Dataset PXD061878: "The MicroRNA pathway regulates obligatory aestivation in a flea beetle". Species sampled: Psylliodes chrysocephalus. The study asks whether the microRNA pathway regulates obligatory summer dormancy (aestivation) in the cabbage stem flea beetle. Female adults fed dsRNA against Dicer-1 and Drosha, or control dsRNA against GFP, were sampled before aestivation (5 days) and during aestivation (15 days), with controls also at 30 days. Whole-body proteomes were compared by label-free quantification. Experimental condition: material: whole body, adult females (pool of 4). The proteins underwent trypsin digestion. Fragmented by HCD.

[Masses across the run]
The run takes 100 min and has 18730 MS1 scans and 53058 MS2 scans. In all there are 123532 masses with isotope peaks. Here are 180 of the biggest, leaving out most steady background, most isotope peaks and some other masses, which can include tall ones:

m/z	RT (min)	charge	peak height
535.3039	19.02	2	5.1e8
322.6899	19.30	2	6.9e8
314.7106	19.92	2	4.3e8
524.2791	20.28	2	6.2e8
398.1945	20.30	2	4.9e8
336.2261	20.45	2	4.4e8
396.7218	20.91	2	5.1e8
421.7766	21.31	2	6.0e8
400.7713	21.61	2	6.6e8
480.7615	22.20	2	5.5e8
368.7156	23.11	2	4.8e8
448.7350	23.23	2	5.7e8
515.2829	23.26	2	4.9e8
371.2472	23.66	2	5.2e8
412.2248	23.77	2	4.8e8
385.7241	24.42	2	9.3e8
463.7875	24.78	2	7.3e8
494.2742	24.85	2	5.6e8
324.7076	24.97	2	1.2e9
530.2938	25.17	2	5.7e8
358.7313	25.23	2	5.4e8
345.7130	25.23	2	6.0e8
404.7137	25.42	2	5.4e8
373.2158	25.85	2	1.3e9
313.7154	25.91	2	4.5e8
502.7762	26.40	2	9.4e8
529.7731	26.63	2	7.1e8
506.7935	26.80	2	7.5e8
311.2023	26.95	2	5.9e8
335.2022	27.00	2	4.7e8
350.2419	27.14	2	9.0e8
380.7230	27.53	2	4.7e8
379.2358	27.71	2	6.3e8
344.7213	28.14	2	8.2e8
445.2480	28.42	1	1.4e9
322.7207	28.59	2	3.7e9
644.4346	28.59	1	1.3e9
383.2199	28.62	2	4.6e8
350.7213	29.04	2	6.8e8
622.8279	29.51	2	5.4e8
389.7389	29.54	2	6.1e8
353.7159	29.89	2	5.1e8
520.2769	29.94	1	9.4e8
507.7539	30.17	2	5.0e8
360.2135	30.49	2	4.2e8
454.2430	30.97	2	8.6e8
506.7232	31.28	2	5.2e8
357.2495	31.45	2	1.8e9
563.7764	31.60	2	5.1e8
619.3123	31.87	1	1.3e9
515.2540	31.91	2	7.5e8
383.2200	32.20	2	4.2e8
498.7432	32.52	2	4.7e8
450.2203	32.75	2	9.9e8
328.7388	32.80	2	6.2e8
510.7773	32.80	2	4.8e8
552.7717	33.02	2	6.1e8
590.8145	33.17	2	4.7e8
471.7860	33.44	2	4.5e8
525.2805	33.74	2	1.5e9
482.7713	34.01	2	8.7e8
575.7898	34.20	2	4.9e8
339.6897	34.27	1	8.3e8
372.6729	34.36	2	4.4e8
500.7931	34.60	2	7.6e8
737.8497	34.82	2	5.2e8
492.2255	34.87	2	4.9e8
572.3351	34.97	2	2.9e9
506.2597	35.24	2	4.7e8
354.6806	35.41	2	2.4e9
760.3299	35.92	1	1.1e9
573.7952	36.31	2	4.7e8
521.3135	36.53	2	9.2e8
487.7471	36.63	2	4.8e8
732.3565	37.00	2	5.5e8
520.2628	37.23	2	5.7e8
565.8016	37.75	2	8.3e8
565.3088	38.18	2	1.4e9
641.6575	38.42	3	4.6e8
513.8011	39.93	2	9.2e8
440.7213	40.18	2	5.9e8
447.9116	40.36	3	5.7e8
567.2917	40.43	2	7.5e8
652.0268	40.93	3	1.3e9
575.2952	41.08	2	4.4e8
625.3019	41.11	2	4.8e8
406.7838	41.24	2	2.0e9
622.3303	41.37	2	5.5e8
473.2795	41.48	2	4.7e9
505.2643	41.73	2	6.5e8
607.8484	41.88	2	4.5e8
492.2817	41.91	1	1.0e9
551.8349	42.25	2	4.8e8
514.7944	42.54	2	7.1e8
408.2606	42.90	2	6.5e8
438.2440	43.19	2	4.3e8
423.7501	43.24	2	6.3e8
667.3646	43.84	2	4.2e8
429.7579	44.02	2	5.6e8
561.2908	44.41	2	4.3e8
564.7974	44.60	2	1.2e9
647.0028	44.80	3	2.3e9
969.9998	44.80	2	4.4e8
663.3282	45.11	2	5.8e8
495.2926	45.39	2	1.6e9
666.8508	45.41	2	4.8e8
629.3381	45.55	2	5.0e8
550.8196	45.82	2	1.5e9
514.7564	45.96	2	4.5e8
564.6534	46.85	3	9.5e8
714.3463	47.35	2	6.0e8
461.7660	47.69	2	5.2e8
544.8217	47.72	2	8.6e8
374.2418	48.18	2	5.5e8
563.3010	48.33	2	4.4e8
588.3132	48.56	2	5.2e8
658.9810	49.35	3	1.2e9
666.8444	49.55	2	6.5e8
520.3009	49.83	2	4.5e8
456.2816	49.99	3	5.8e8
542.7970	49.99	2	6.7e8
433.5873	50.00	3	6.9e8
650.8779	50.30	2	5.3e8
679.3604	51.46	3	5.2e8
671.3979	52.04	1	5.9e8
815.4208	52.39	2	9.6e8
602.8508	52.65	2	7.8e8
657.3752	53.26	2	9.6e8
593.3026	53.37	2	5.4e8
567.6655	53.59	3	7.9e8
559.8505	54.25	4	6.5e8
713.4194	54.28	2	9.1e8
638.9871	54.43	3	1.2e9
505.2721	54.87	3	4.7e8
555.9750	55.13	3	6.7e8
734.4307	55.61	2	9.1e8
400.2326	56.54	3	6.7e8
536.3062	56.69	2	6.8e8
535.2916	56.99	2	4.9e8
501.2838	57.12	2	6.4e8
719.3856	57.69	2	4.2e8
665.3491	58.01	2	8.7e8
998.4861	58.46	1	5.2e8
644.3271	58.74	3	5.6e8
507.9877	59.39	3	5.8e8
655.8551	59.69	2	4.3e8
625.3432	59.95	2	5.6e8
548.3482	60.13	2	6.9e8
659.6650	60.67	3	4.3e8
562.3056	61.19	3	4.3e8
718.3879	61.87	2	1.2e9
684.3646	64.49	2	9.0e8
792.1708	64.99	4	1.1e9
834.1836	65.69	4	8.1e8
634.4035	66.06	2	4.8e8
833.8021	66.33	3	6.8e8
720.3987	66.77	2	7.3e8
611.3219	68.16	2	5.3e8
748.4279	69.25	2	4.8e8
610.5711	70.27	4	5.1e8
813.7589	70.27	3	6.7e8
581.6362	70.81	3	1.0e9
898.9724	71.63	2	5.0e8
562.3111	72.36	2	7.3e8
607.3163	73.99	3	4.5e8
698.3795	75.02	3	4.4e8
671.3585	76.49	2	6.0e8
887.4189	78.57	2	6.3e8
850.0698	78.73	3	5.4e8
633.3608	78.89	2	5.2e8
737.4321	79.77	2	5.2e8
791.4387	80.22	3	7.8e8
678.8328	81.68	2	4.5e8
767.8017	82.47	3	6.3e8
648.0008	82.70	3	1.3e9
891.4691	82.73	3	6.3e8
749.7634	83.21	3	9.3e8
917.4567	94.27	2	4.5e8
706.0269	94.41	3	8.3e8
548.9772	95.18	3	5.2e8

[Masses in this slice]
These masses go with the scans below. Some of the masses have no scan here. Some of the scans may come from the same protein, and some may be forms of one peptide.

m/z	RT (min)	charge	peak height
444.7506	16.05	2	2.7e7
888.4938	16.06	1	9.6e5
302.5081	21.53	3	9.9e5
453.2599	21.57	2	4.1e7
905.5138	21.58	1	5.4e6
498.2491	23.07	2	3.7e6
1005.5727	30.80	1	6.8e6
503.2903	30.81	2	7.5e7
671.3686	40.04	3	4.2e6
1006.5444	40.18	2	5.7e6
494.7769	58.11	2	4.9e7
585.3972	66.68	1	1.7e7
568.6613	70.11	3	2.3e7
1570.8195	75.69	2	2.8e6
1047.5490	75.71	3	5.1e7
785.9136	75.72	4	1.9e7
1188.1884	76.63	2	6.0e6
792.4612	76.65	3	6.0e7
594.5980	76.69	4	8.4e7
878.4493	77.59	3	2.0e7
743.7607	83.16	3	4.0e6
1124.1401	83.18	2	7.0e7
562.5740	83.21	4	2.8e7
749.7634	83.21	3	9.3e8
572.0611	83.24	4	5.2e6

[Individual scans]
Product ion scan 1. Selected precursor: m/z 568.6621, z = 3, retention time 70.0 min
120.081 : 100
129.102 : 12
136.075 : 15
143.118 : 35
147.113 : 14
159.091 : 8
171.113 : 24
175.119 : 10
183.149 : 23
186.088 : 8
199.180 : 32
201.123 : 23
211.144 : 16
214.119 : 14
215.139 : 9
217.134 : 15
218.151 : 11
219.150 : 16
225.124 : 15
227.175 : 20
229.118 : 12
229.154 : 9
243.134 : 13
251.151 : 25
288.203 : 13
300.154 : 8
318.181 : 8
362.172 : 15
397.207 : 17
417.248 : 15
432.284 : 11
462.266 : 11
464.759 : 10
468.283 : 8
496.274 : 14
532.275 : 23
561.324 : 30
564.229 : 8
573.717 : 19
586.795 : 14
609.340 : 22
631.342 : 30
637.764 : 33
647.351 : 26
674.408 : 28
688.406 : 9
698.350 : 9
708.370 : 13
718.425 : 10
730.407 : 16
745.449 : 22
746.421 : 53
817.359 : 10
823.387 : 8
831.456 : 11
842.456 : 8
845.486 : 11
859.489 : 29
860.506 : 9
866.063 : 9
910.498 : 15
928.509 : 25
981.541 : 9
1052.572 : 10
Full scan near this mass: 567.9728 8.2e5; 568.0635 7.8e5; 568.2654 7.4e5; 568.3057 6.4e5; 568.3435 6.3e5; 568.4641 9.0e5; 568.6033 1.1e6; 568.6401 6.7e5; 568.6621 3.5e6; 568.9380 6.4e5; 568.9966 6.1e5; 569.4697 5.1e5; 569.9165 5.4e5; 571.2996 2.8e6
Peptide call: LHPIEGVVNALETLAK, 99%
Protein: Fatty acid synthase (PSYICH_LOCUS15116, A0A9P0DBQ1)
What each peak is:
| m/z | ion |
|---|---|
| 129.102 | y1-H2O |
| 147.113 | y1 |
| 201.123 | y2-NH3 |
| 218.151 | y2 |
| 251.151 | b2 |
| 300.154 | int. IEG |
| 397.207 | int. PIEG |
| 432.284 | y4 |
| 496.274 | int. PIEGV |
| 561.324 | y5 |
| 647.351 | b6 |
| 674.408 | y6 |
| 718.425 | a7 |
| 745.449 | y7 |
| 746.421 | b7 |
| 842.456 | y8-NH3 |
| 845.486 | b8 |
| 859.489 | y8 |

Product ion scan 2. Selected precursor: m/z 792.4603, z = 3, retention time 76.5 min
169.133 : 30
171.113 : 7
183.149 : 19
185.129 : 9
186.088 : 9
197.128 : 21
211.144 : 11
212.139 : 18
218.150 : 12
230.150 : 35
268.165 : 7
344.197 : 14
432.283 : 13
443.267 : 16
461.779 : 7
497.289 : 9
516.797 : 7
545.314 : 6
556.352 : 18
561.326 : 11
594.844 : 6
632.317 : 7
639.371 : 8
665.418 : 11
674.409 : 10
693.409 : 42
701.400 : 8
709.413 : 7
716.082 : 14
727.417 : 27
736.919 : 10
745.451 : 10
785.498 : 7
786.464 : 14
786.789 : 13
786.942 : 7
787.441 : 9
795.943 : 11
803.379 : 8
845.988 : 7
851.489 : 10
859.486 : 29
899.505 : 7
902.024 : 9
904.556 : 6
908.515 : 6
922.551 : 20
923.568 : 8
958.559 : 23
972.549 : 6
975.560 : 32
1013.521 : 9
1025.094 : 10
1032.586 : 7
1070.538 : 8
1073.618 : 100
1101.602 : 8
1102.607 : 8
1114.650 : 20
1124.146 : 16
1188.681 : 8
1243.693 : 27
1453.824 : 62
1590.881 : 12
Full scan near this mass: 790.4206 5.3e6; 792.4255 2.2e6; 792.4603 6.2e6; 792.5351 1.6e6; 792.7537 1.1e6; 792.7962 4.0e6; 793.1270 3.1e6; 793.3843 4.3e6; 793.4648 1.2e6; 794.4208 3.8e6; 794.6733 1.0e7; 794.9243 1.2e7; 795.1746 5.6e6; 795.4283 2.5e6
Compared with scan 1, the neutral mass is about 671.39 Da heavier. Shared peaks include that scan's y2, y4, y5, y6, y7 and y8. Shifted by that mass: scan 1's b2 to 922.551 (b8 here).
Peptide call: KTPVFVLHPIEGVVNALETLAK, 99%
Protein: Fatty acid synthase (PSYICH_LOCUS15116, A0A9P0DBQ1)
What each peak is:
| m/z | ion |
|---|---|
| 169.133 | int. PV-CO |
| 183.149 | int. PI-CO |
| 185.129 | int. AL |
| 186.088 | int. NA |
| 197.128 | int. PV |
| 211.144 | int. PI |
| 212.139 | b2-H2O |
| 218.150 | y2 |
| 230.150 | b2 |
| 344.197 | int. PVF |
| 432.283 | y4 |
| 443.267 | int. PVFV |
| 461.779 | b8²⁺ |
| 497.289 | int. FVLH |
| 556.352 | int. PVFVL |
| 561.326 | y5 |
| 674.409 | y6 |
| 693.409 | int. PVFVLH |
| 709.413 | b13²⁺ |
| 716.082 | y20³⁺ |
| 727.417 | y14²⁺ |
| 745.451 | y7 |
| 785.498 | b7 |
| 786.464 | precursor-H2O³⁺ |
| 786.789 | precursor-NH3³⁺ |
| 786.942 | y15-H2O²⁺ |
| 787.441 | y15-NH3²⁺ |
| 795.943 | y15²⁺ |
| 851.489 | b16²⁺ |
| 859.486 | y8 |
| 902.024 | y17²⁺ |
| 922.551 | b8 |
| 958.559 | y9 |
| 972.549 | b18²⁺ |
| 975.560 | y18²⁺ |
| 1025.094 | y19²⁺ |
| 1073.618 | y20²⁺ |
| 1114.650 | y11 |
| 1124.146 | y21²⁺ |
| 1243.693 | y12 |
| 1453.824 | y14 |
| 1590.881 | y15 |

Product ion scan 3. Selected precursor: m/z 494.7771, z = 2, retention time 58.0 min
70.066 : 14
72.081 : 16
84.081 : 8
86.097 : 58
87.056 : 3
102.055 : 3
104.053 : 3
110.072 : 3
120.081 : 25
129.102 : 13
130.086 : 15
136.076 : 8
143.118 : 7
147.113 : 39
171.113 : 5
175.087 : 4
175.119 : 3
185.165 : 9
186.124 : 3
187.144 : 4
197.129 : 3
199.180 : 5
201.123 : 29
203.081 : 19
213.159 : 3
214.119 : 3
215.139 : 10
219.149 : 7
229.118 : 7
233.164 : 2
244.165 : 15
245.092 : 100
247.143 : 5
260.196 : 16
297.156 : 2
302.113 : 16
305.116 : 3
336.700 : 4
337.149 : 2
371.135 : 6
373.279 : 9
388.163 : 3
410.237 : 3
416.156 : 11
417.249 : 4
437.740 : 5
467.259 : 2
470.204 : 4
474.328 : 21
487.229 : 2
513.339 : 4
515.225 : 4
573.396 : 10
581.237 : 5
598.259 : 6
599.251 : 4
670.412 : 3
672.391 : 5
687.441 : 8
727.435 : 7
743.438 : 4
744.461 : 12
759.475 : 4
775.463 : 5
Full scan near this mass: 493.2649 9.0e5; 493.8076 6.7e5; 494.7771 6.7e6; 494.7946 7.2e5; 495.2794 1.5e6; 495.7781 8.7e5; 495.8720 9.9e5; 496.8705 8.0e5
Peptide call: FN(-nh3)GNVTLIK, 75%; alternatively something unlisted, 25%
Protein: Fatty acid synthase (PSYICH_LOCUS15116, A0A9P0DBQ1), if the peptide is right
What each peak is:
| m/z | ion |
|---|---|
| 72.081 | immonium V |
| 84.081 | immonium K-NH3 |
| 86.097 | immonium L/I |
| 87.056 | immonium N |
| 120.081 | immonium F |
| 129.102 | y1-H2O |
| 130.086 | y1-NH3 |
| 147.113 | y1 |
| 186.124 | int. NV-CO |
| 187.144 | int. TL-CO |
| 197.129 | int. TL-H2O |
| 201.123 | int. VT |
| 214.119 | int. NV |
| 215.139 | int. TL |
| 245.092 | b2 |
| 260.196 | y2 |
| 302.113 | b3 |
| 373.279 | y3 |
| 388.163 | a4 |
| 416.156 | b4 |
| 474.328 | y4 |
| 487.229 | a5 |
| 515.225 | b5 |
| 573.396 | y5 |
| 598.259 | b6-H2O |
| 599.251 | b6-NH3 |
| 670.412 | y6-NH3 |
| 687.441 | y6 |
| 727.435 | y7-NH3 |
| 744.461 | y7 |

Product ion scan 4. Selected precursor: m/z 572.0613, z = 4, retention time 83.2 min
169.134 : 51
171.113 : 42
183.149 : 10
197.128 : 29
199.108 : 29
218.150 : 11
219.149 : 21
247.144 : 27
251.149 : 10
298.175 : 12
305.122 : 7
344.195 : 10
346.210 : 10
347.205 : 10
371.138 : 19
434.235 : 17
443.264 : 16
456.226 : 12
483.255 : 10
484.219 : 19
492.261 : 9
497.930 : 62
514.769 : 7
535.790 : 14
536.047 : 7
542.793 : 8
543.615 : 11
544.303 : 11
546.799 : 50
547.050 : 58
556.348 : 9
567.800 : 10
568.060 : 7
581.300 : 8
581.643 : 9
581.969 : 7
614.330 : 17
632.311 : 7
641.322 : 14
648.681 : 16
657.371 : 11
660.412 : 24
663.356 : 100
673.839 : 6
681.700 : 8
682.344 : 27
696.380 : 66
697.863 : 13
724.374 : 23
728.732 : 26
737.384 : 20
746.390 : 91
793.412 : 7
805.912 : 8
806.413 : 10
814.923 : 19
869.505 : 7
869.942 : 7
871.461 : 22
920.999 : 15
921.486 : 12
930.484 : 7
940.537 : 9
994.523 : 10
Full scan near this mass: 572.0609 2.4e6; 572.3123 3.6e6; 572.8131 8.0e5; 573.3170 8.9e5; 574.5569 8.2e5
Peptide call: TPVFVLHPIEGVVNALETLAK and a calcium ion in place of two protons (+37.947 Da), position not fixed by the fragments, 90%
Protein: Fatty acid synthase (PSYICH_LOCUS15116, A0A9P0DBQ1)
What each peak is:
| m/z | ion |
|---|---|
| 169.134 | int. PV-CO |
| 171.113 | a2 |
| 197.128 | int. PV |
| 199.108 | b2 |
| 218.150 | y2 |
| 219.149 | int. VF-CO |
| 247.144 | int. VF |
| 251.149 | int. LH |
| 298.175 | b3 |
| 344.195 | int. PVF |
| 346.210 | int. VFV |
| 443.264 | int. PVFV |
| 543.615 | y15³⁺ |
| 546.799 | y20⁴⁺ |
| 547.050 | y20⁴⁺+i |
| 556.348 | int. PVFVL |
| 567.800 | precursor-NH3⁴⁺ |
| 614.330 | y17³⁺ |
| 632.311 | y12-H2O²⁺ |
| 641.322 | y12²⁺ |
| 663.356 | y18³⁺ |
| 696.380 | y19³⁺ |
| 697.863 | y13²⁺ |
| 728.732 | y20³⁺ |
| 737.384 | y14-H2O²⁺ |
| 746.390 | y14²⁺ |
| 805.912 | y15-H2O²⁺ |
| 806.413 | b15²⁺ |
| 814.923 | y15²⁺ |
| 871.461 | y16²⁺ |
| 920.999 | y17²⁺ |
| 940.537 | y9-H2O |
| 994.523 | y18²⁺ |

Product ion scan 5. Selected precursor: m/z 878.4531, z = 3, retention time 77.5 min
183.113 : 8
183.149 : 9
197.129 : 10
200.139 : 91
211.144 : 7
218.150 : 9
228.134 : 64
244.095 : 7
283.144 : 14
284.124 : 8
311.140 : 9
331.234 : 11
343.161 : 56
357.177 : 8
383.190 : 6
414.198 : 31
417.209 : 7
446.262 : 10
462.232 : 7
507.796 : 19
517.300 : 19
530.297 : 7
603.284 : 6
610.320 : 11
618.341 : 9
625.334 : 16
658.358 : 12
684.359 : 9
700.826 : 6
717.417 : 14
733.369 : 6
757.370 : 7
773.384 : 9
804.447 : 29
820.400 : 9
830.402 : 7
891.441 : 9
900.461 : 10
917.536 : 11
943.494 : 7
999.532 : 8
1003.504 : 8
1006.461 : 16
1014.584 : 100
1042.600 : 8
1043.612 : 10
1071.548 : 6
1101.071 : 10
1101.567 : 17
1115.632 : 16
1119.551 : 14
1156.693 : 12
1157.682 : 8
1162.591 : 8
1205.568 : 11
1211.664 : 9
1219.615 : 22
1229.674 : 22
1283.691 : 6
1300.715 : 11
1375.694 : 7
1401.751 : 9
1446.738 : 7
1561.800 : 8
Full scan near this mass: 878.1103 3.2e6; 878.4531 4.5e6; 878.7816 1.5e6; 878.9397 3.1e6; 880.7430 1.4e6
Peptide call: NIDAPVYGLQC(cam)TANTPLSSIADLAK as its M+1 isotope, 99%
Protein: Fatty acid synthase (PSYICH_LOCUS15116, A0A9P0DBQ1)
What each peak is:
| m/z | ion |
|---|---|
| 183.149 | int. PL-CO |
| 197.129 | int. PV |
| 200.139 | a2 |
| 211.144 | int. PL |
| 218.150 | y2 |
| 228.134 | b2 |
| 284.124 | int. DAP |
| 331.234 | y3 |
| 343.161 | b3 |
| 383.190 | int. DAPV |
| 414.198 | b4 |
| 446.262 | y4 |
| 462.232 | int. YGLQ |
| 507.796 | y10²⁺ |
| 517.300 | y5 |
| 530.297 | int. PVYGL |
| 610.320 | b6 |
| 658.358 | int. PVYGLQ |
| 717.417 | y7 |
| 773.384 | b7 |
| 804.447 | y8 |
| 830.402 | b8 |
| 917.536 | y9 |
| 943.494 | b9 |
| 1003.504 | y19-NH3²⁺ |
| 1014.584 | y10 |
| 1071.548 | b10 |
| 1101.071 | y21-H2O²⁺ |
| 1101.567 | y21-NH3²⁺ |
| 1115.632 | y11 |
| 1211.664 | y12-H2O |
| 1229.674 | y12 |
| 1283.691 | y13-NH3 |
| 1300.715 | y13 |
| 1401.751 | y14 |
| 1561.800 | y15 |

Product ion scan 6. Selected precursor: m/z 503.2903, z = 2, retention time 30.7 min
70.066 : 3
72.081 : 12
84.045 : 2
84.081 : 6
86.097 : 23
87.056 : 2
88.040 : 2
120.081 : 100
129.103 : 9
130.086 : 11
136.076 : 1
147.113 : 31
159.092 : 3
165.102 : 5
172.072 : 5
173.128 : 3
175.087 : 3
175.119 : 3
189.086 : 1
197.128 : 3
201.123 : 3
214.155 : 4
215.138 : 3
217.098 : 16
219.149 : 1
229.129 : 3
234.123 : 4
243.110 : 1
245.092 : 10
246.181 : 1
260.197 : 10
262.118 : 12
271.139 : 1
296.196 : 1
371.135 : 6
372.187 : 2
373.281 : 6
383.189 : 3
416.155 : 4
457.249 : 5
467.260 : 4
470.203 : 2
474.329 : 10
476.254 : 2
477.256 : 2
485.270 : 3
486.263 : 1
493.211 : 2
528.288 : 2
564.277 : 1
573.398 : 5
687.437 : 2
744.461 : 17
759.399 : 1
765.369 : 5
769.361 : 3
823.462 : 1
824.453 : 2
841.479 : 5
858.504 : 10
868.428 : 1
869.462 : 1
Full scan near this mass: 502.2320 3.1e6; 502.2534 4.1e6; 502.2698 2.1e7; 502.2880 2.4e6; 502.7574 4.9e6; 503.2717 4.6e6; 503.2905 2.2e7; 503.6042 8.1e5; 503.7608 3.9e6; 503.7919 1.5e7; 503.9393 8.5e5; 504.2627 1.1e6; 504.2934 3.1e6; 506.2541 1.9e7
Peptide call: FNGNVTLIK, 99%
Protein: Fatty acid synthase (PSYICH_LOCUS15116, A0A9P0DBQ1)
What each peak is:
| m/z | ion |
|---|---|
| 72.081 | immonium V |
| 84.081 | immonium K-NH3 |
| 86.097 | immonium L/I |
| 87.056 | immonium N |
| 120.081 | immonium F |
| 129.103 | y1-H2O |
| 130.086 | y1-NH3 |
| 147.113 | y1 |
| 172.072 | int. NG |
| 173.128 | int. VT-CO |
| 197.128 | int. TL-H2O |
| 201.123 | int. VT |
| 215.138 | int. TL |
| 234.123 | a2 |
| 245.092 | b2-NH3 |
| 260.197 | y2 |
| 262.118 | b2 |
| 271.139 | int. GNV |
| 372.187 | int. GNVT |
| 373.281 | y3 |
| 416.155 | b4-NH3 |
| 474.329 | y4 |
| 573.398 | y5 |
| 687.437 | y6 |
| 744.461 | y7 |
| 841.479 | y8-NH3 |
| 858.504 | y8 |

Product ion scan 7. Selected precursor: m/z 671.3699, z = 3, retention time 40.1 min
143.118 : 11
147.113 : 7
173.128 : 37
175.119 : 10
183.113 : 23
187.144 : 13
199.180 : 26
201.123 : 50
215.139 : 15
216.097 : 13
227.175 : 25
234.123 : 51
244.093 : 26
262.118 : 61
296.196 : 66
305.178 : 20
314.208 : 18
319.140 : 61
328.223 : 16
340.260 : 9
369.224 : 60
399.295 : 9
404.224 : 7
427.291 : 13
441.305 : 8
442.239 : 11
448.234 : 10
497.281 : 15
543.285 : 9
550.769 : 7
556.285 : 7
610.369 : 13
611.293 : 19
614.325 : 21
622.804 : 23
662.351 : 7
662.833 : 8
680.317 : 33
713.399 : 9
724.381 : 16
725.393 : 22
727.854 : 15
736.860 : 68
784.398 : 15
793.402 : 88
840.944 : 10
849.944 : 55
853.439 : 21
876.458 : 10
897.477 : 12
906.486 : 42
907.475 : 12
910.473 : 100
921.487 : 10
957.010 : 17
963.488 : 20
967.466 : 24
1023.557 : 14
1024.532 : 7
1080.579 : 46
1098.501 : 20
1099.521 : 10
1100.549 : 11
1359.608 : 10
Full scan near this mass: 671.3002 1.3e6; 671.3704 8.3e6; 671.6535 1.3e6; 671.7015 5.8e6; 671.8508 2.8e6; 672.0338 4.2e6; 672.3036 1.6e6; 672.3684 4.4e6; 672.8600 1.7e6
Peptide call: VTLLLLDGSHSYVATHTGK, 90%
Protein: Fatty acid synthase (PSYICH_LOCUS15116, A0A9P0DBQ1)
What each peak is:
| m/z | ion |
|---|---|
| 147.113 | y1 |
| 173.128 | a2 |
| 183.113 | b2-H2O |
| 187.144 | int. TL-CO |
| 199.180 | int. LL-CO |
| 201.123 | b2 |
| 215.139 | int. TL |
| 227.175 | int. LL |
| 296.196 | b3-H2O |
| 314.208 | b3 |
| 328.223 | int. TLL |
| 340.260 | int. LLL |
| 399.295 | a4 |
| 427.291 | b4 |
| 441.305 | int. TLLL |
| 442.239 | y4 |
| 543.285 | y5 |
| 614.325 | y6 |
| 622.804 | y12²⁺ |
| 680.317 | y13²⁺ |
| 713.399 | y7 |
| 727.854 | y14-H2O²⁺ |
| 736.860 | y14²⁺ |
| 784.398 | y15-H2O²⁺ |
| 793.402 | y15²⁺ |
| 840.944 | y16-H2O²⁺ |
| 849.944 | y16²⁺ |
| 876.458 | y8 |
| 897.477 | y17-H2O²⁺ |
| 906.486 | y17²⁺ |
| 957.010 | y18²⁺ |
| 963.488 | y9 |
| 1100.549 | y10 |
Probably mixed in: NEMNELYC(cam)LR (2+, m/z 671.30): y1 175.119, b2 244.093, y3 448.234, y4 611.293, y5 724.381, y7 967.466, y8 1098.501

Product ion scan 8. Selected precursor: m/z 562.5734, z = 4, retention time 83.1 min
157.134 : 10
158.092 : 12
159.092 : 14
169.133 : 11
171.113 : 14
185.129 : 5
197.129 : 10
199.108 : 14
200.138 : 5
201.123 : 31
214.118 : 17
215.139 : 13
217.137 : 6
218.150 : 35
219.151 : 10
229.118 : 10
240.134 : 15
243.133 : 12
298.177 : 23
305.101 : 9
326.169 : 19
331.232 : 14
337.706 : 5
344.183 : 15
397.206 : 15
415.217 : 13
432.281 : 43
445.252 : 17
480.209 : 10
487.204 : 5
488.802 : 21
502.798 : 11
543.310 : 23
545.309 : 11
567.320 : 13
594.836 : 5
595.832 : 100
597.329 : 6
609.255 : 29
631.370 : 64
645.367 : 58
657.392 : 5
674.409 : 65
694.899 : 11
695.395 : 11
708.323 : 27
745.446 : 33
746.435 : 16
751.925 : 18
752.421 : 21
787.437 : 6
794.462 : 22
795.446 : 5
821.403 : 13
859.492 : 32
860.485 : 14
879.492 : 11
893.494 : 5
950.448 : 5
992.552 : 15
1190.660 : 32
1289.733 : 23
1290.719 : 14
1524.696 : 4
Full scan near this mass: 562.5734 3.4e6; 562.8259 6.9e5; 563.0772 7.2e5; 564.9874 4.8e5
Against scan 4, this peptide measures about 37.95 Da lighter. Recurring here: that scan's b2, b3 and y2. Shifted by that mass, divided by the ion's charge: that scan's b15²⁺ to 787.437.
Peptide call: TPVFVLHPIEGVVNALETLAK, 99%
Protein: Fatty acid synthase (PSYICH_LOCUS15116, A0A9P0DBQ1)
What each peak is:
| m/z | ion |
|---|---|
| 157.134 | int. AL-CO |
| 169.133 | int. PV-CO |
| 171.113 | a2 |
| 185.129 | int. AL |
| 197.129 | int. PV |
| 199.108 | b2 |
| 200.138 | y2-H2O |
| 201.123 | y2-NH3 |
| 214.118 | int. VN |
| 215.139 | int. TL |
| 218.150 | y2 |
| 243.133 | int. IE |
| 298.177 | b3 |
| 326.169 | int. LET-H2O |
| 331.232 | y3 |
| 337.706 | y6²⁺ |
| 344.183 | int. LET |
| 397.206 | int. PIEG |
| 415.217 | int. ALET |
| 432.281 | y4 |
| 445.252 | b4 |
| 502.798 | b9²⁺ |
| 543.310 | y5-H2O |
| 567.320 | b10²⁺ |
| 595.832 | b11²⁺ |
| 645.367 | b12²⁺ |
| 657.392 | b6 |
| 674.409 | y6 |
| 694.899 | b13²⁺ |
| 695.395 | b13²⁺+i |
| 745.446 | y7 |
| 751.925 | b14²⁺ |
| 752.421 | b14²⁺+i |
| 787.437 | b15²⁺ |
| 794.462 | b7 |
| 859.492 | y8 |
| 893.494 | y17-NH3²⁺ |
| 1190.660 | b11 |
| 1289.733 | b12 |

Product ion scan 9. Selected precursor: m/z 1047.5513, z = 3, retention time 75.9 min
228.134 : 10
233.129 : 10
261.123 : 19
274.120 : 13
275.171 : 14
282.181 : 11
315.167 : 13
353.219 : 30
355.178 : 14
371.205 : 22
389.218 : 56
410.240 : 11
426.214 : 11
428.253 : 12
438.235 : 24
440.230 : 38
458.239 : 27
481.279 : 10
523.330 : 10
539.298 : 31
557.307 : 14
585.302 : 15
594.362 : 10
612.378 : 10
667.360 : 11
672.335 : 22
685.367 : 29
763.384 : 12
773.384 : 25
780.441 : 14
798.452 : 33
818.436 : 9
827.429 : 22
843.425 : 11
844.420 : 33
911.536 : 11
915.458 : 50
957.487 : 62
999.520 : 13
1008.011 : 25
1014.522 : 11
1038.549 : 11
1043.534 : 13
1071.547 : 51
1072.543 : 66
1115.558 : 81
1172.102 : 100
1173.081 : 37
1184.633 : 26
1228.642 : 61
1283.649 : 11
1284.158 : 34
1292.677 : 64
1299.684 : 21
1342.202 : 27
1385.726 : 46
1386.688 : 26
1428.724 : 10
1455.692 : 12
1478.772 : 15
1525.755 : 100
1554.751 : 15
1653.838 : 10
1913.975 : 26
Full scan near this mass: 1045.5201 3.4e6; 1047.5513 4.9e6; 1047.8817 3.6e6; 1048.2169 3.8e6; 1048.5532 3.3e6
Peptide call: LAWSVQILSGATPYKPEDIGVAATSFYQK, 99%
Protein: Fatty acid synthase (PSYICH_LOCUS15116, A0A9P0DBQ1)
What each peak is:
| m/z | ion |
|---|---|
| 228.134 | int. VQ |
| 233.129 | int. PY-CO |
| 261.123 | int. PY |
| 274.120 | int. WS |
| 275.171 | y2 |
| 315.167 | int. SVQ |
| 371.205 | b3 |
| 389.218 | int. PYK |
| 428.253 | int. SVQI |
| 438.235 | y3 |
| 440.230 | b4-H2O |
| 458.239 | b4 |
| 539.298 | b5-H2O |
| 557.307 | b5 |
| 585.302 | y4 |
| 667.360 | b6-H2O |
| 672.335 | y5 |
| 685.367 | b6 |
| 763.384 | y14²⁺ |
| 773.384 | y6 |
| 780.441 | b7-H2O |
| 798.452 | b7 |
| 827.429 | y15²⁺ |
| 844.420 | y7 |
| 911.536 | b8 |
| 915.458 | y8 |
| 957.487 | y17²⁺ |
| 1008.011 | y18²⁺ |
| 1014.522 | y9 |
| 1043.534 | y19²⁺ |
| 1071.547 | y10 |
| 1072.543 | y10+i |
| 1115.558 | y21²⁺ |
| 1172.102 | y22²⁺ |
| 1184.633 | y11 |
| 1228.642 | y23²⁺ |
| 1284.158 | y24-NH3²⁺ |
| 1292.677 | y24²⁺ |
| 1342.202 | y25²⁺ |
| 1385.726 | y26²⁺ |
| 1478.772 | y27²⁺ |
| 1525.755 | y14 |
| 1653.838 | y15 |
| 1913.975 | y17 |

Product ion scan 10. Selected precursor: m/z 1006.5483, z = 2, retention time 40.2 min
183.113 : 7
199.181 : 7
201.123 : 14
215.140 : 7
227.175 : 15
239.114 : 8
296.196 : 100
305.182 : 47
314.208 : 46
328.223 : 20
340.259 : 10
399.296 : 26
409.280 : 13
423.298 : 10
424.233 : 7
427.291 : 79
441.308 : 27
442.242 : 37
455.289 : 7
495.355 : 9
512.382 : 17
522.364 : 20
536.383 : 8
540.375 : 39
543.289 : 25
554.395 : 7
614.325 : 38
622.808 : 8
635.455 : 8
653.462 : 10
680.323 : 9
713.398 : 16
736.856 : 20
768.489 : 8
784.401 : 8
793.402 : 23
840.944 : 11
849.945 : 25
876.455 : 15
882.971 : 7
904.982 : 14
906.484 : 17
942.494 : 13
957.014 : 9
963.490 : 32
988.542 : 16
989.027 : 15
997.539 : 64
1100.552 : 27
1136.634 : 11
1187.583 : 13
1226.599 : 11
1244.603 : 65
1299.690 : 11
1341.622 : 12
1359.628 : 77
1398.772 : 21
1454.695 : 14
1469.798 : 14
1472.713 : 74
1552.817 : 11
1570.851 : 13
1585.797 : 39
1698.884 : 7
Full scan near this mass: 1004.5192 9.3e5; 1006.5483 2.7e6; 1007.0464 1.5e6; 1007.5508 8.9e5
Same neutral mass as scan 7, in a different charge state and at about the same time. Recurring here: scan 7's y10, y12²⁺, y13²⁺, y14²⁺, y15²⁺, y16²⁺, y17²⁺ and y18²⁺.
Peptide call: VTLLLLDGSHSYVATHTGK, 99%
Protein: Fatty acid synthase (PSYICH_LOCUS15116, A0A9P0DBQ1)
What each peak is:
| m/z | ion |
|---|---|
| 183.113 | b2-H2O |
| 199.181 | int. LL-CO |
| 201.123 | b2 |
| 215.140 | int. TL |
| 227.175 | int. LL |
| 239.114 | int. TH |
| 296.196 | b3-H2O |
| 305.182 | y3 |
| 314.208 | b3 |
| 328.223 | int. TLL |
| 340.259 | int. LLL |
| 399.296 | a4 |
| 409.280 | b4-H2O |
| 424.233 | y4-H2O |
| 427.291 | b4 |
| 441.308 | int. TLLL |
| 442.242 | y4 |
| 455.289 | int. LLLD |
| 512.382 | a5 |
| 522.364 | b5-H2O |
| 540.375 | b5 |
| 543.289 | y5 |
| 614.325 | y6 |
| 622.808 | y12²⁺ |
| 635.455 | b6-H2O |
| 653.462 | b6 |
| 680.323 | y13²⁺ |
| 713.398 | y7 |
| 736.856 | y14²⁺ |
| 768.489 | b7 |
| 784.401 | y15-H2O²⁺ |
| 793.402 | y15²⁺ |
| 840.944 | y16-H2O²⁺ |
| 849.945 | y16²⁺ |
| 876.455 | y8 |
| 904.982 | b17²⁺ |
| 906.484 | y17²⁺ |
| 957.014 | y18²⁺ |
| 963.490 | y9 |
| 997.539 | precursor-H2O²⁺ |
| 1100.552 | y10 |
| 1136.634 | b11 |
| 1187.583 | y11 |
| 1226.599 | y12-H2O |
| 1244.603 | y12 |
| 1299.690 | b12 |
| 1341.622 | y13-H2O |
| 1359.628 | y13 |
| 1398.772 | b13 |
| 1454.695 | y14-H2O |
| 1469.798 | b14 |
| 1472.713 | y14 |
| 1570.851 | b15 |
| 1585.797 | y15 |
| 1698.884 | y16 |

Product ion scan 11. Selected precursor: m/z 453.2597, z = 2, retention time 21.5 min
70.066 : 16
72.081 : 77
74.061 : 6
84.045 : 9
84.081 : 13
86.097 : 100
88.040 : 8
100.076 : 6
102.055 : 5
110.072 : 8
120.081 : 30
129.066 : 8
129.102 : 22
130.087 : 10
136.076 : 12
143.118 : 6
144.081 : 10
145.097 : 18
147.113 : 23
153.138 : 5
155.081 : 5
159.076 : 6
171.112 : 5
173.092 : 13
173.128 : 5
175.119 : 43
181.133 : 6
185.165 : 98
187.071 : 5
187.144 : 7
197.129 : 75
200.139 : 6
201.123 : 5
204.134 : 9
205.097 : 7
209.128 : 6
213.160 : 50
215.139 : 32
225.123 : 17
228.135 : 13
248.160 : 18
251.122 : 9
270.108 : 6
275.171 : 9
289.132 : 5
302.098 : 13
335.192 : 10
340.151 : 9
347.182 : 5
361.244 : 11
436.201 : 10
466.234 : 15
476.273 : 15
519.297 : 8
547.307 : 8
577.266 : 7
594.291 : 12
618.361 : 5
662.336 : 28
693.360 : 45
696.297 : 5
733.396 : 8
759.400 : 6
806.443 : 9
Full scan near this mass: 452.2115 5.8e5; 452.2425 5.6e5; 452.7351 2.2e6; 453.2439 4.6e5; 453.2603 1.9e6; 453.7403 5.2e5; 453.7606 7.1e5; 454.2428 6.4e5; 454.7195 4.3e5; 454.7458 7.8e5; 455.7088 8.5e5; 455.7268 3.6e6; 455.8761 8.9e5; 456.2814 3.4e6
Peptide call: VLVQMTSK, 98%
Protein: Fatty acid synthase (PSYICH_LOCUS15116, A0A9P0DBQ1)
What each peak is:
| m/z | ion |
|---|---|
| 72.081 | immonium V |
| 74.061 | immonium T |
| 84.045 | immonium Q-NH3 |
| 84.081 | immonium K-NH3 |
| 86.097 | immonium L/I |
| 129.102 | y1-H2O |
| 130.087 | y1-NH3 |
| 147.113 | y1 |
| 185.165 | a2 |
| 200.139 | int. VQ-CO |
| 213.160 | b2 |
| 228.135 | int. VQ |
| 289.132 | y5-NH3²⁺ |
| 335.192 | y3 |
| 347.182 | y6²⁺ |
| 466.234 | y4 |
| 577.266 | y5-NH3 |
| 594.291 | y5 |
| 693.360 | y6 |
| 759.400 | b7 |
| 806.443 | y7 |
Probably mixed in: ATDVMLAGK (2+, m/z 453.24): b2 173.092, y2 204.134, y3 275.171, y5 519.297, y6 618.361, y7 733.396

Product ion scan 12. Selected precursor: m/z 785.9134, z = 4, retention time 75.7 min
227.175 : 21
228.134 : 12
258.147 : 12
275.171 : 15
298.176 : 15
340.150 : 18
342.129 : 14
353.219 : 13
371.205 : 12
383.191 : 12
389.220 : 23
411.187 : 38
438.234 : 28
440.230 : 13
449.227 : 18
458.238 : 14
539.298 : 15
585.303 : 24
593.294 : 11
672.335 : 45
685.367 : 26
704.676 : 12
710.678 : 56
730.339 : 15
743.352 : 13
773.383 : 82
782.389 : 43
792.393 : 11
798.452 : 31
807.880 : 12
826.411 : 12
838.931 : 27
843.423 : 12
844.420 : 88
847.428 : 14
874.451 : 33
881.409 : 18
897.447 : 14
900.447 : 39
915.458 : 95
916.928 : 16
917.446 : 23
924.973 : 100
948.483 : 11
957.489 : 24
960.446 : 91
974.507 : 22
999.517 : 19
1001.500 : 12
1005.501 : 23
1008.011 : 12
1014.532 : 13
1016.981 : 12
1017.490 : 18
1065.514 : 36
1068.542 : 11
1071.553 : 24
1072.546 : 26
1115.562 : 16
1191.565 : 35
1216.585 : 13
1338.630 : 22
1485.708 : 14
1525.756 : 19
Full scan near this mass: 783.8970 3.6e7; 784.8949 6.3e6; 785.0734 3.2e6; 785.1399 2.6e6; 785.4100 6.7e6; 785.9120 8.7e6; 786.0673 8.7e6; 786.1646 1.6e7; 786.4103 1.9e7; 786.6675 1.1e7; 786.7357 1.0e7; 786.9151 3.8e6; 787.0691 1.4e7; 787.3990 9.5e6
The same neutral mass as scan 9, at another charge and at about the same time. Shared peaks include that scan's y7, y8, y9, y10, y14, y17²⁺, y18²⁺ and y21²⁺.
Peptide call: LAWSVQILSGATPYKPEDIGVAATSFYQK, 99%
Protein: Fatty acid synthase (PSYICH_LOCUS15116, A0A9P0DBQ1)
What each peak is:
| m/z | ion |
|---|---|
| 227.175 | int. IL |
| 228.134 | int. VQ |
| 258.147 | y2-NH3 |
| 275.171 | y2 |
| 342.129 | int. PED |
| 371.205 | b3 |
| 389.220 | int. PYK |
| 438.234 | y3 |
| 440.230 | b4-H2O |
| 449.227 | y8-H2O²⁺ |
| 458.238 | b4 |
| 539.298 | b5-H2O |
| 585.303 | y4 |
| 672.335 | y5 |
| 685.367 | b6 |
| 730.339 | int. PYKPED |
| 773.383 | y6 |
| 798.452 | b7 |
| 826.411 | y7-H2O |
| 844.420 | y7 |
| 897.447 | y8-H2O |
| 900.447 | y16-NH3²⁺ |
| 915.458 | y8 |
| 948.483 | y17-H2O²⁺ |
| 957.489 | y17²⁺ |
| 1008.011 | y18²⁺ |
| 1014.532 | y9 |
| 1071.553 | y10 |
| 1115.562 | y21²⁺ |
| 1525.756 | y14 |

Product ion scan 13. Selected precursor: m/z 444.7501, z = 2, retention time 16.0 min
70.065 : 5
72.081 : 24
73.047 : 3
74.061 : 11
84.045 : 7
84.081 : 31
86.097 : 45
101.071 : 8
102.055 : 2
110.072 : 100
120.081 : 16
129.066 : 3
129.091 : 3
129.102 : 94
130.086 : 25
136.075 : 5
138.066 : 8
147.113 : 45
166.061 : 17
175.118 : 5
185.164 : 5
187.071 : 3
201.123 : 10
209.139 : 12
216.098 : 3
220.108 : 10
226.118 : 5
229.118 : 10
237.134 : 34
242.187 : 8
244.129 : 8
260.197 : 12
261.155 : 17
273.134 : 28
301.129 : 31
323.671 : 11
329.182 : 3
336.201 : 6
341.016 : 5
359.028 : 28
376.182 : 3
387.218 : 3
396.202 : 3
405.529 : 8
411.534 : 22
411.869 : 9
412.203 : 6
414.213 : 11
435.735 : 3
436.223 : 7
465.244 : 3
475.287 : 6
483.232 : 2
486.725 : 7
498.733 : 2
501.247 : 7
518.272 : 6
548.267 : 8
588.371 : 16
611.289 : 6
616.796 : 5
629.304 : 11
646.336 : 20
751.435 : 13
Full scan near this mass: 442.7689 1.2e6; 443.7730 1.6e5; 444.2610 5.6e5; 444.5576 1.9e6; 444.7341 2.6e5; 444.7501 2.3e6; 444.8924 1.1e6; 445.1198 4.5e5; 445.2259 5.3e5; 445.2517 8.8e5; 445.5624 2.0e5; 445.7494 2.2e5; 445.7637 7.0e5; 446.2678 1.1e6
Peptide call: HYISQIK, 99%
Protein: Fatty acid synthase (PSYICH_LOCUS15116, A0A9P0DBQ1)
What each peak is:
| m/z | ion |
|---|---|
| 84.045 | immonium Q-NH3 |
| 84.081 | immonium K-NH3 |
| 86.097 | immonium L/I |
| 101.071 | immonium Q |
| 110.072 | immonium H |
| 129.102 | y1-H2O |
| 130.086 | y1-NH3 |
| 136.075 | immonium Y |
| 147.113 | y1 |
| 201.123 | int. IS |
| 216.098 | int. SQ |
| 242.187 | y2-H2O |
| 260.197 | y2 |
| 273.134 | a2 |
| 301.129 | b2 |
| 329.182 | int. ISQ |
| 396.202 | b3-H2O |
| 414.213 | b3 |
| 475.287 | y4 |
| 483.232 | b4-H2O |
| 501.247 | b4 |
| 588.371 | y5 |
| 611.289 | b5-H2O |
| 629.304 | b5 |
| 751.435 | y6 |

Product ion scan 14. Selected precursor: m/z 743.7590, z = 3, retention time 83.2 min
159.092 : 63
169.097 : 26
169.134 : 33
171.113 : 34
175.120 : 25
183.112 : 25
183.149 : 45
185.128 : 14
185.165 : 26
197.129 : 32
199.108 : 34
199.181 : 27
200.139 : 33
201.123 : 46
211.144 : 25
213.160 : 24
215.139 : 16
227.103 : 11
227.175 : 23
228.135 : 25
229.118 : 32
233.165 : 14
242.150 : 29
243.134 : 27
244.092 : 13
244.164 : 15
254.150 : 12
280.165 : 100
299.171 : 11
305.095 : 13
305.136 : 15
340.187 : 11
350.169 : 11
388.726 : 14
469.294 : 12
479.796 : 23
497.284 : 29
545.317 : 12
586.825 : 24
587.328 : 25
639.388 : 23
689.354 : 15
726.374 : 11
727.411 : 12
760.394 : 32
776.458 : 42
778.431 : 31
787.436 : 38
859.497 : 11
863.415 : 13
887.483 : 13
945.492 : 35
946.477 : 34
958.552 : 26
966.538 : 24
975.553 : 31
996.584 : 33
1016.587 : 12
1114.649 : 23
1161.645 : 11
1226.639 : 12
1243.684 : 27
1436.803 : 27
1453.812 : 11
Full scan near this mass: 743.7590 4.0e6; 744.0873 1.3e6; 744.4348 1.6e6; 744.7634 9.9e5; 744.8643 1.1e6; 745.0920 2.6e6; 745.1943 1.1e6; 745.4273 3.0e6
Peptide call: T(-h2o)PVFVLHPIEGVVNALETLAK, 25%; alternatively something unlisted, 75%
Protein: Fatty acid synthase (PSYICH_LOCUS15116, A0A9P0DBQ1), if the peptide is right
What each peak is:
| m/z | ion |
|---|---|
| 200.139 | y2-H2O |
| 201.123 | y2-NH3 |
| 280.165 | b3 |
| 299.171 | int. NAL |
| 340.187 | int. PIE |
| 388.726 | b7²⁺ |
| 497.284 | int. FVLH |
| 586.825 | b11²⁺ |
| 587.328 | b11²⁺+i |
| 639.388 | b6 |
| 727.411 | y14²⁺ |
| 778.431 | b15²⁺ |
| 787.436 | y15-NH3²⁺ |
| 859.497 | y8 |
| 958.552 | y9 |
| 966.538 | y18-H2O²⁺ |
| 975.553 | y18²⁺ |
| 1016.587 | y19-NH3²⁺ |
| 1114.649 | y11 |
| 1226.639 | y12-NH3 |
| 1243.684 | y12 |
| 1436.803 | y14-NH3 |
| 1453.812 | y14 |

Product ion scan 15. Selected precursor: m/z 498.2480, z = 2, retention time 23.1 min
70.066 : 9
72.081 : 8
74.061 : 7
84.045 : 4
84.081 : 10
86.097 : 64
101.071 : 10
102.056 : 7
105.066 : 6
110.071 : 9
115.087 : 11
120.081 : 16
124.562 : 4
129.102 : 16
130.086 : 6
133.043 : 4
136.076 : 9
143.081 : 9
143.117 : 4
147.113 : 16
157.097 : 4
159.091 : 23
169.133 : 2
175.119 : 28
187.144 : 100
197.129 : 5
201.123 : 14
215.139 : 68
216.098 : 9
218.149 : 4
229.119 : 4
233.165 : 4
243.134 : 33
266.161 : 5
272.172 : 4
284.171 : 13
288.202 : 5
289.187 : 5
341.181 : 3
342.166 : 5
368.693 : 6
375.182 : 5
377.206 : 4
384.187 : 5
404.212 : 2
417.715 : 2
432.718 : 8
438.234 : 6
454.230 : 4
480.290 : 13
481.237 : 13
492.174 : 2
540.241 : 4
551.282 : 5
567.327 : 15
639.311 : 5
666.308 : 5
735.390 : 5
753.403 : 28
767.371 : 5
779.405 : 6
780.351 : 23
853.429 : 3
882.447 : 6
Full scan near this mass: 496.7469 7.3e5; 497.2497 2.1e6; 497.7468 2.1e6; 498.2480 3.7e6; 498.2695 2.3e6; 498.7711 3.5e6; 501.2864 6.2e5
Peptide call: TLNDFDAAK as its M+1 isotope, 90%
Protein: Myosin heavy chain, muscle (PSYICH_LOCUS1747, A0A9P0CBR1)
What each peak is:
| m/z | ion |
|---|---|
| 74.061 | a1 |
| 84.081 | immonium K-NH3 |
| 86.097 | immonium L/I |
| 115.087 | int. AA-CO |
| 120.081 | immonium F |
| 129.102 | y1-H2O |
| 130.086 | y1-NH3 |
| 143.081 | int. AA |
| 147.113 | y1 |
| 187.144 | a2 |
| 197.129 | b2-H2O |
| 201.123 | y2-NH3 |
| 215.139 | b2 |
| 218.149 | y2 |
| 289.187 | y3 |
| 404.212 | y4 |
| 492.174 | int. NDFD |
| 551.282 | y5 |
| 666.308 | y6 |
| 780.351 | y7 |
Probably mixed in: LEWSPVHK (2+, m/z 498.27): b2 243.134, y2 284.171, y4 480.290, y5 567.327, y6 753.403, y7 882.447

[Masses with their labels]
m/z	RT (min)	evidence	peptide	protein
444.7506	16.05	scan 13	HYISQIK	Fatty acid synthase (A0A9P0DBQ1)
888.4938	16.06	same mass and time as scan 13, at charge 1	HYISQIK	Fatty acid synthase (A0A9P0DBQ1)
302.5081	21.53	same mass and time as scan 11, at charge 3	VLVQMTSK	Fatty acid synthase (A0A9P0DBQ1)
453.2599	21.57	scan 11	VLVQMTSK	Fatty acid synthase (A0A9P0DBQ1)
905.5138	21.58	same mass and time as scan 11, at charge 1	VLVQMTSK	Fatty acid synthase (A0A9P0DBQ1)
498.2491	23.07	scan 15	TLNDFDAAK as its M+1 isotope	Myosin heavy chain, muscle (A0A9P0CBR1)
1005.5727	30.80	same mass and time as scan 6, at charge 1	FNGNVTLIK	Fatty acid synthase (A0A9P0DBQ1)
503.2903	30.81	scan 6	FNGNVTLIK	Fatty acid synthase (A0A9P0DBQ1)
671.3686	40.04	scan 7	VTLLLLDGSHSYVATHTGK	Fatty acid synthase (A0A9P0DBQ1)
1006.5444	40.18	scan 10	VTLLLLDGSHSYVATHTGK	Fatty acid synthase (A0A9P0DBQ1)
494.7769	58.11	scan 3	FN(-nh3)GNVTLIK (uncertain)	Fatty acid synthase (A0A9P0DBQ1), if the peptide is right
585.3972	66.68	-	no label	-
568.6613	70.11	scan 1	LHPIEGVVNALETLAK	Fatty acid synthase (A0A9P0DBQ1)
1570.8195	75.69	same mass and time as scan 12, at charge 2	LAWSVQILSGATPYKPEDIGVAATSFYQK	Fatty acid synthase (A0A9P0DBQ1)
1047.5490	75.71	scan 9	LAWSVQILSGATPYKPEDIGVAATSFYQK	Fatty acid synthase (A0A9P0DBQ1)
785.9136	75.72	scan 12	LAWSVQILSGATPYKPEDIGVAATSFYQK	Fatty acid synthase (A0A9P0DBQ1)
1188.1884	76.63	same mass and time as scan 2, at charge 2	KTPVFVLHPIEGVVNALETLAK	Fatty acid synthase (A0A9P0DBQ1)
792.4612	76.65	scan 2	KTPVFVLHPIEGVVNALETLAK	Fatty acid synthase (A0A9P0DBQ1)
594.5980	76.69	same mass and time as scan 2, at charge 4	KTPVFVLHPIEGVVNALETLAK	Fatty acid synthase (A0A9P0DBQ1)
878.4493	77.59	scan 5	NIDAPVYGLQC(cam)TANTPLSSIADLAK as its M+1 isotope	Fatty acid synthase (A0A9P0DBQ1)
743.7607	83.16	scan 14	T(-h2o)PVFVLHPIEGVVNALETLAK (only a guess)	Fatty acid synthase (A0A9P0DBQ1), if the peptide is right
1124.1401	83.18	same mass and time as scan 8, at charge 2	TPVFVLHPIEGVVNALETLAK	Fatty acid synthase (A0A9P0DBQ1)
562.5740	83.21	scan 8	TPVFVLHPIEGVVNALETLAK	Fatty acid synthase (A0A9P0DBQ1)
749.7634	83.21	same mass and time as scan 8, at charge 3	TPVFVLHPIEGVVNALETLAK	Fatty acid synthase (A0A9P0DBQ1)
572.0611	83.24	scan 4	TPVFVLHPIEGVVNALETLAK with a calcium ion in place of two protons (+37.947 Da) (unlocalised)	Fatty acid synthase (A0A9P0DBQ1)

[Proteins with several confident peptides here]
- Scans 1, 2, 4, 5, 6, 7, 8, 9, 10, 11, 12 and 13: 9 peptides of Fatty acid synthase (PSYICH_LOCUS15116, A0A9P0DBQ1). These scans cover residues 2113-2120, 2126-2179, 2213-2231, 2278-2306 and 2319-2327 of its 2380 residues. Scans 3 and 14 may belong here too.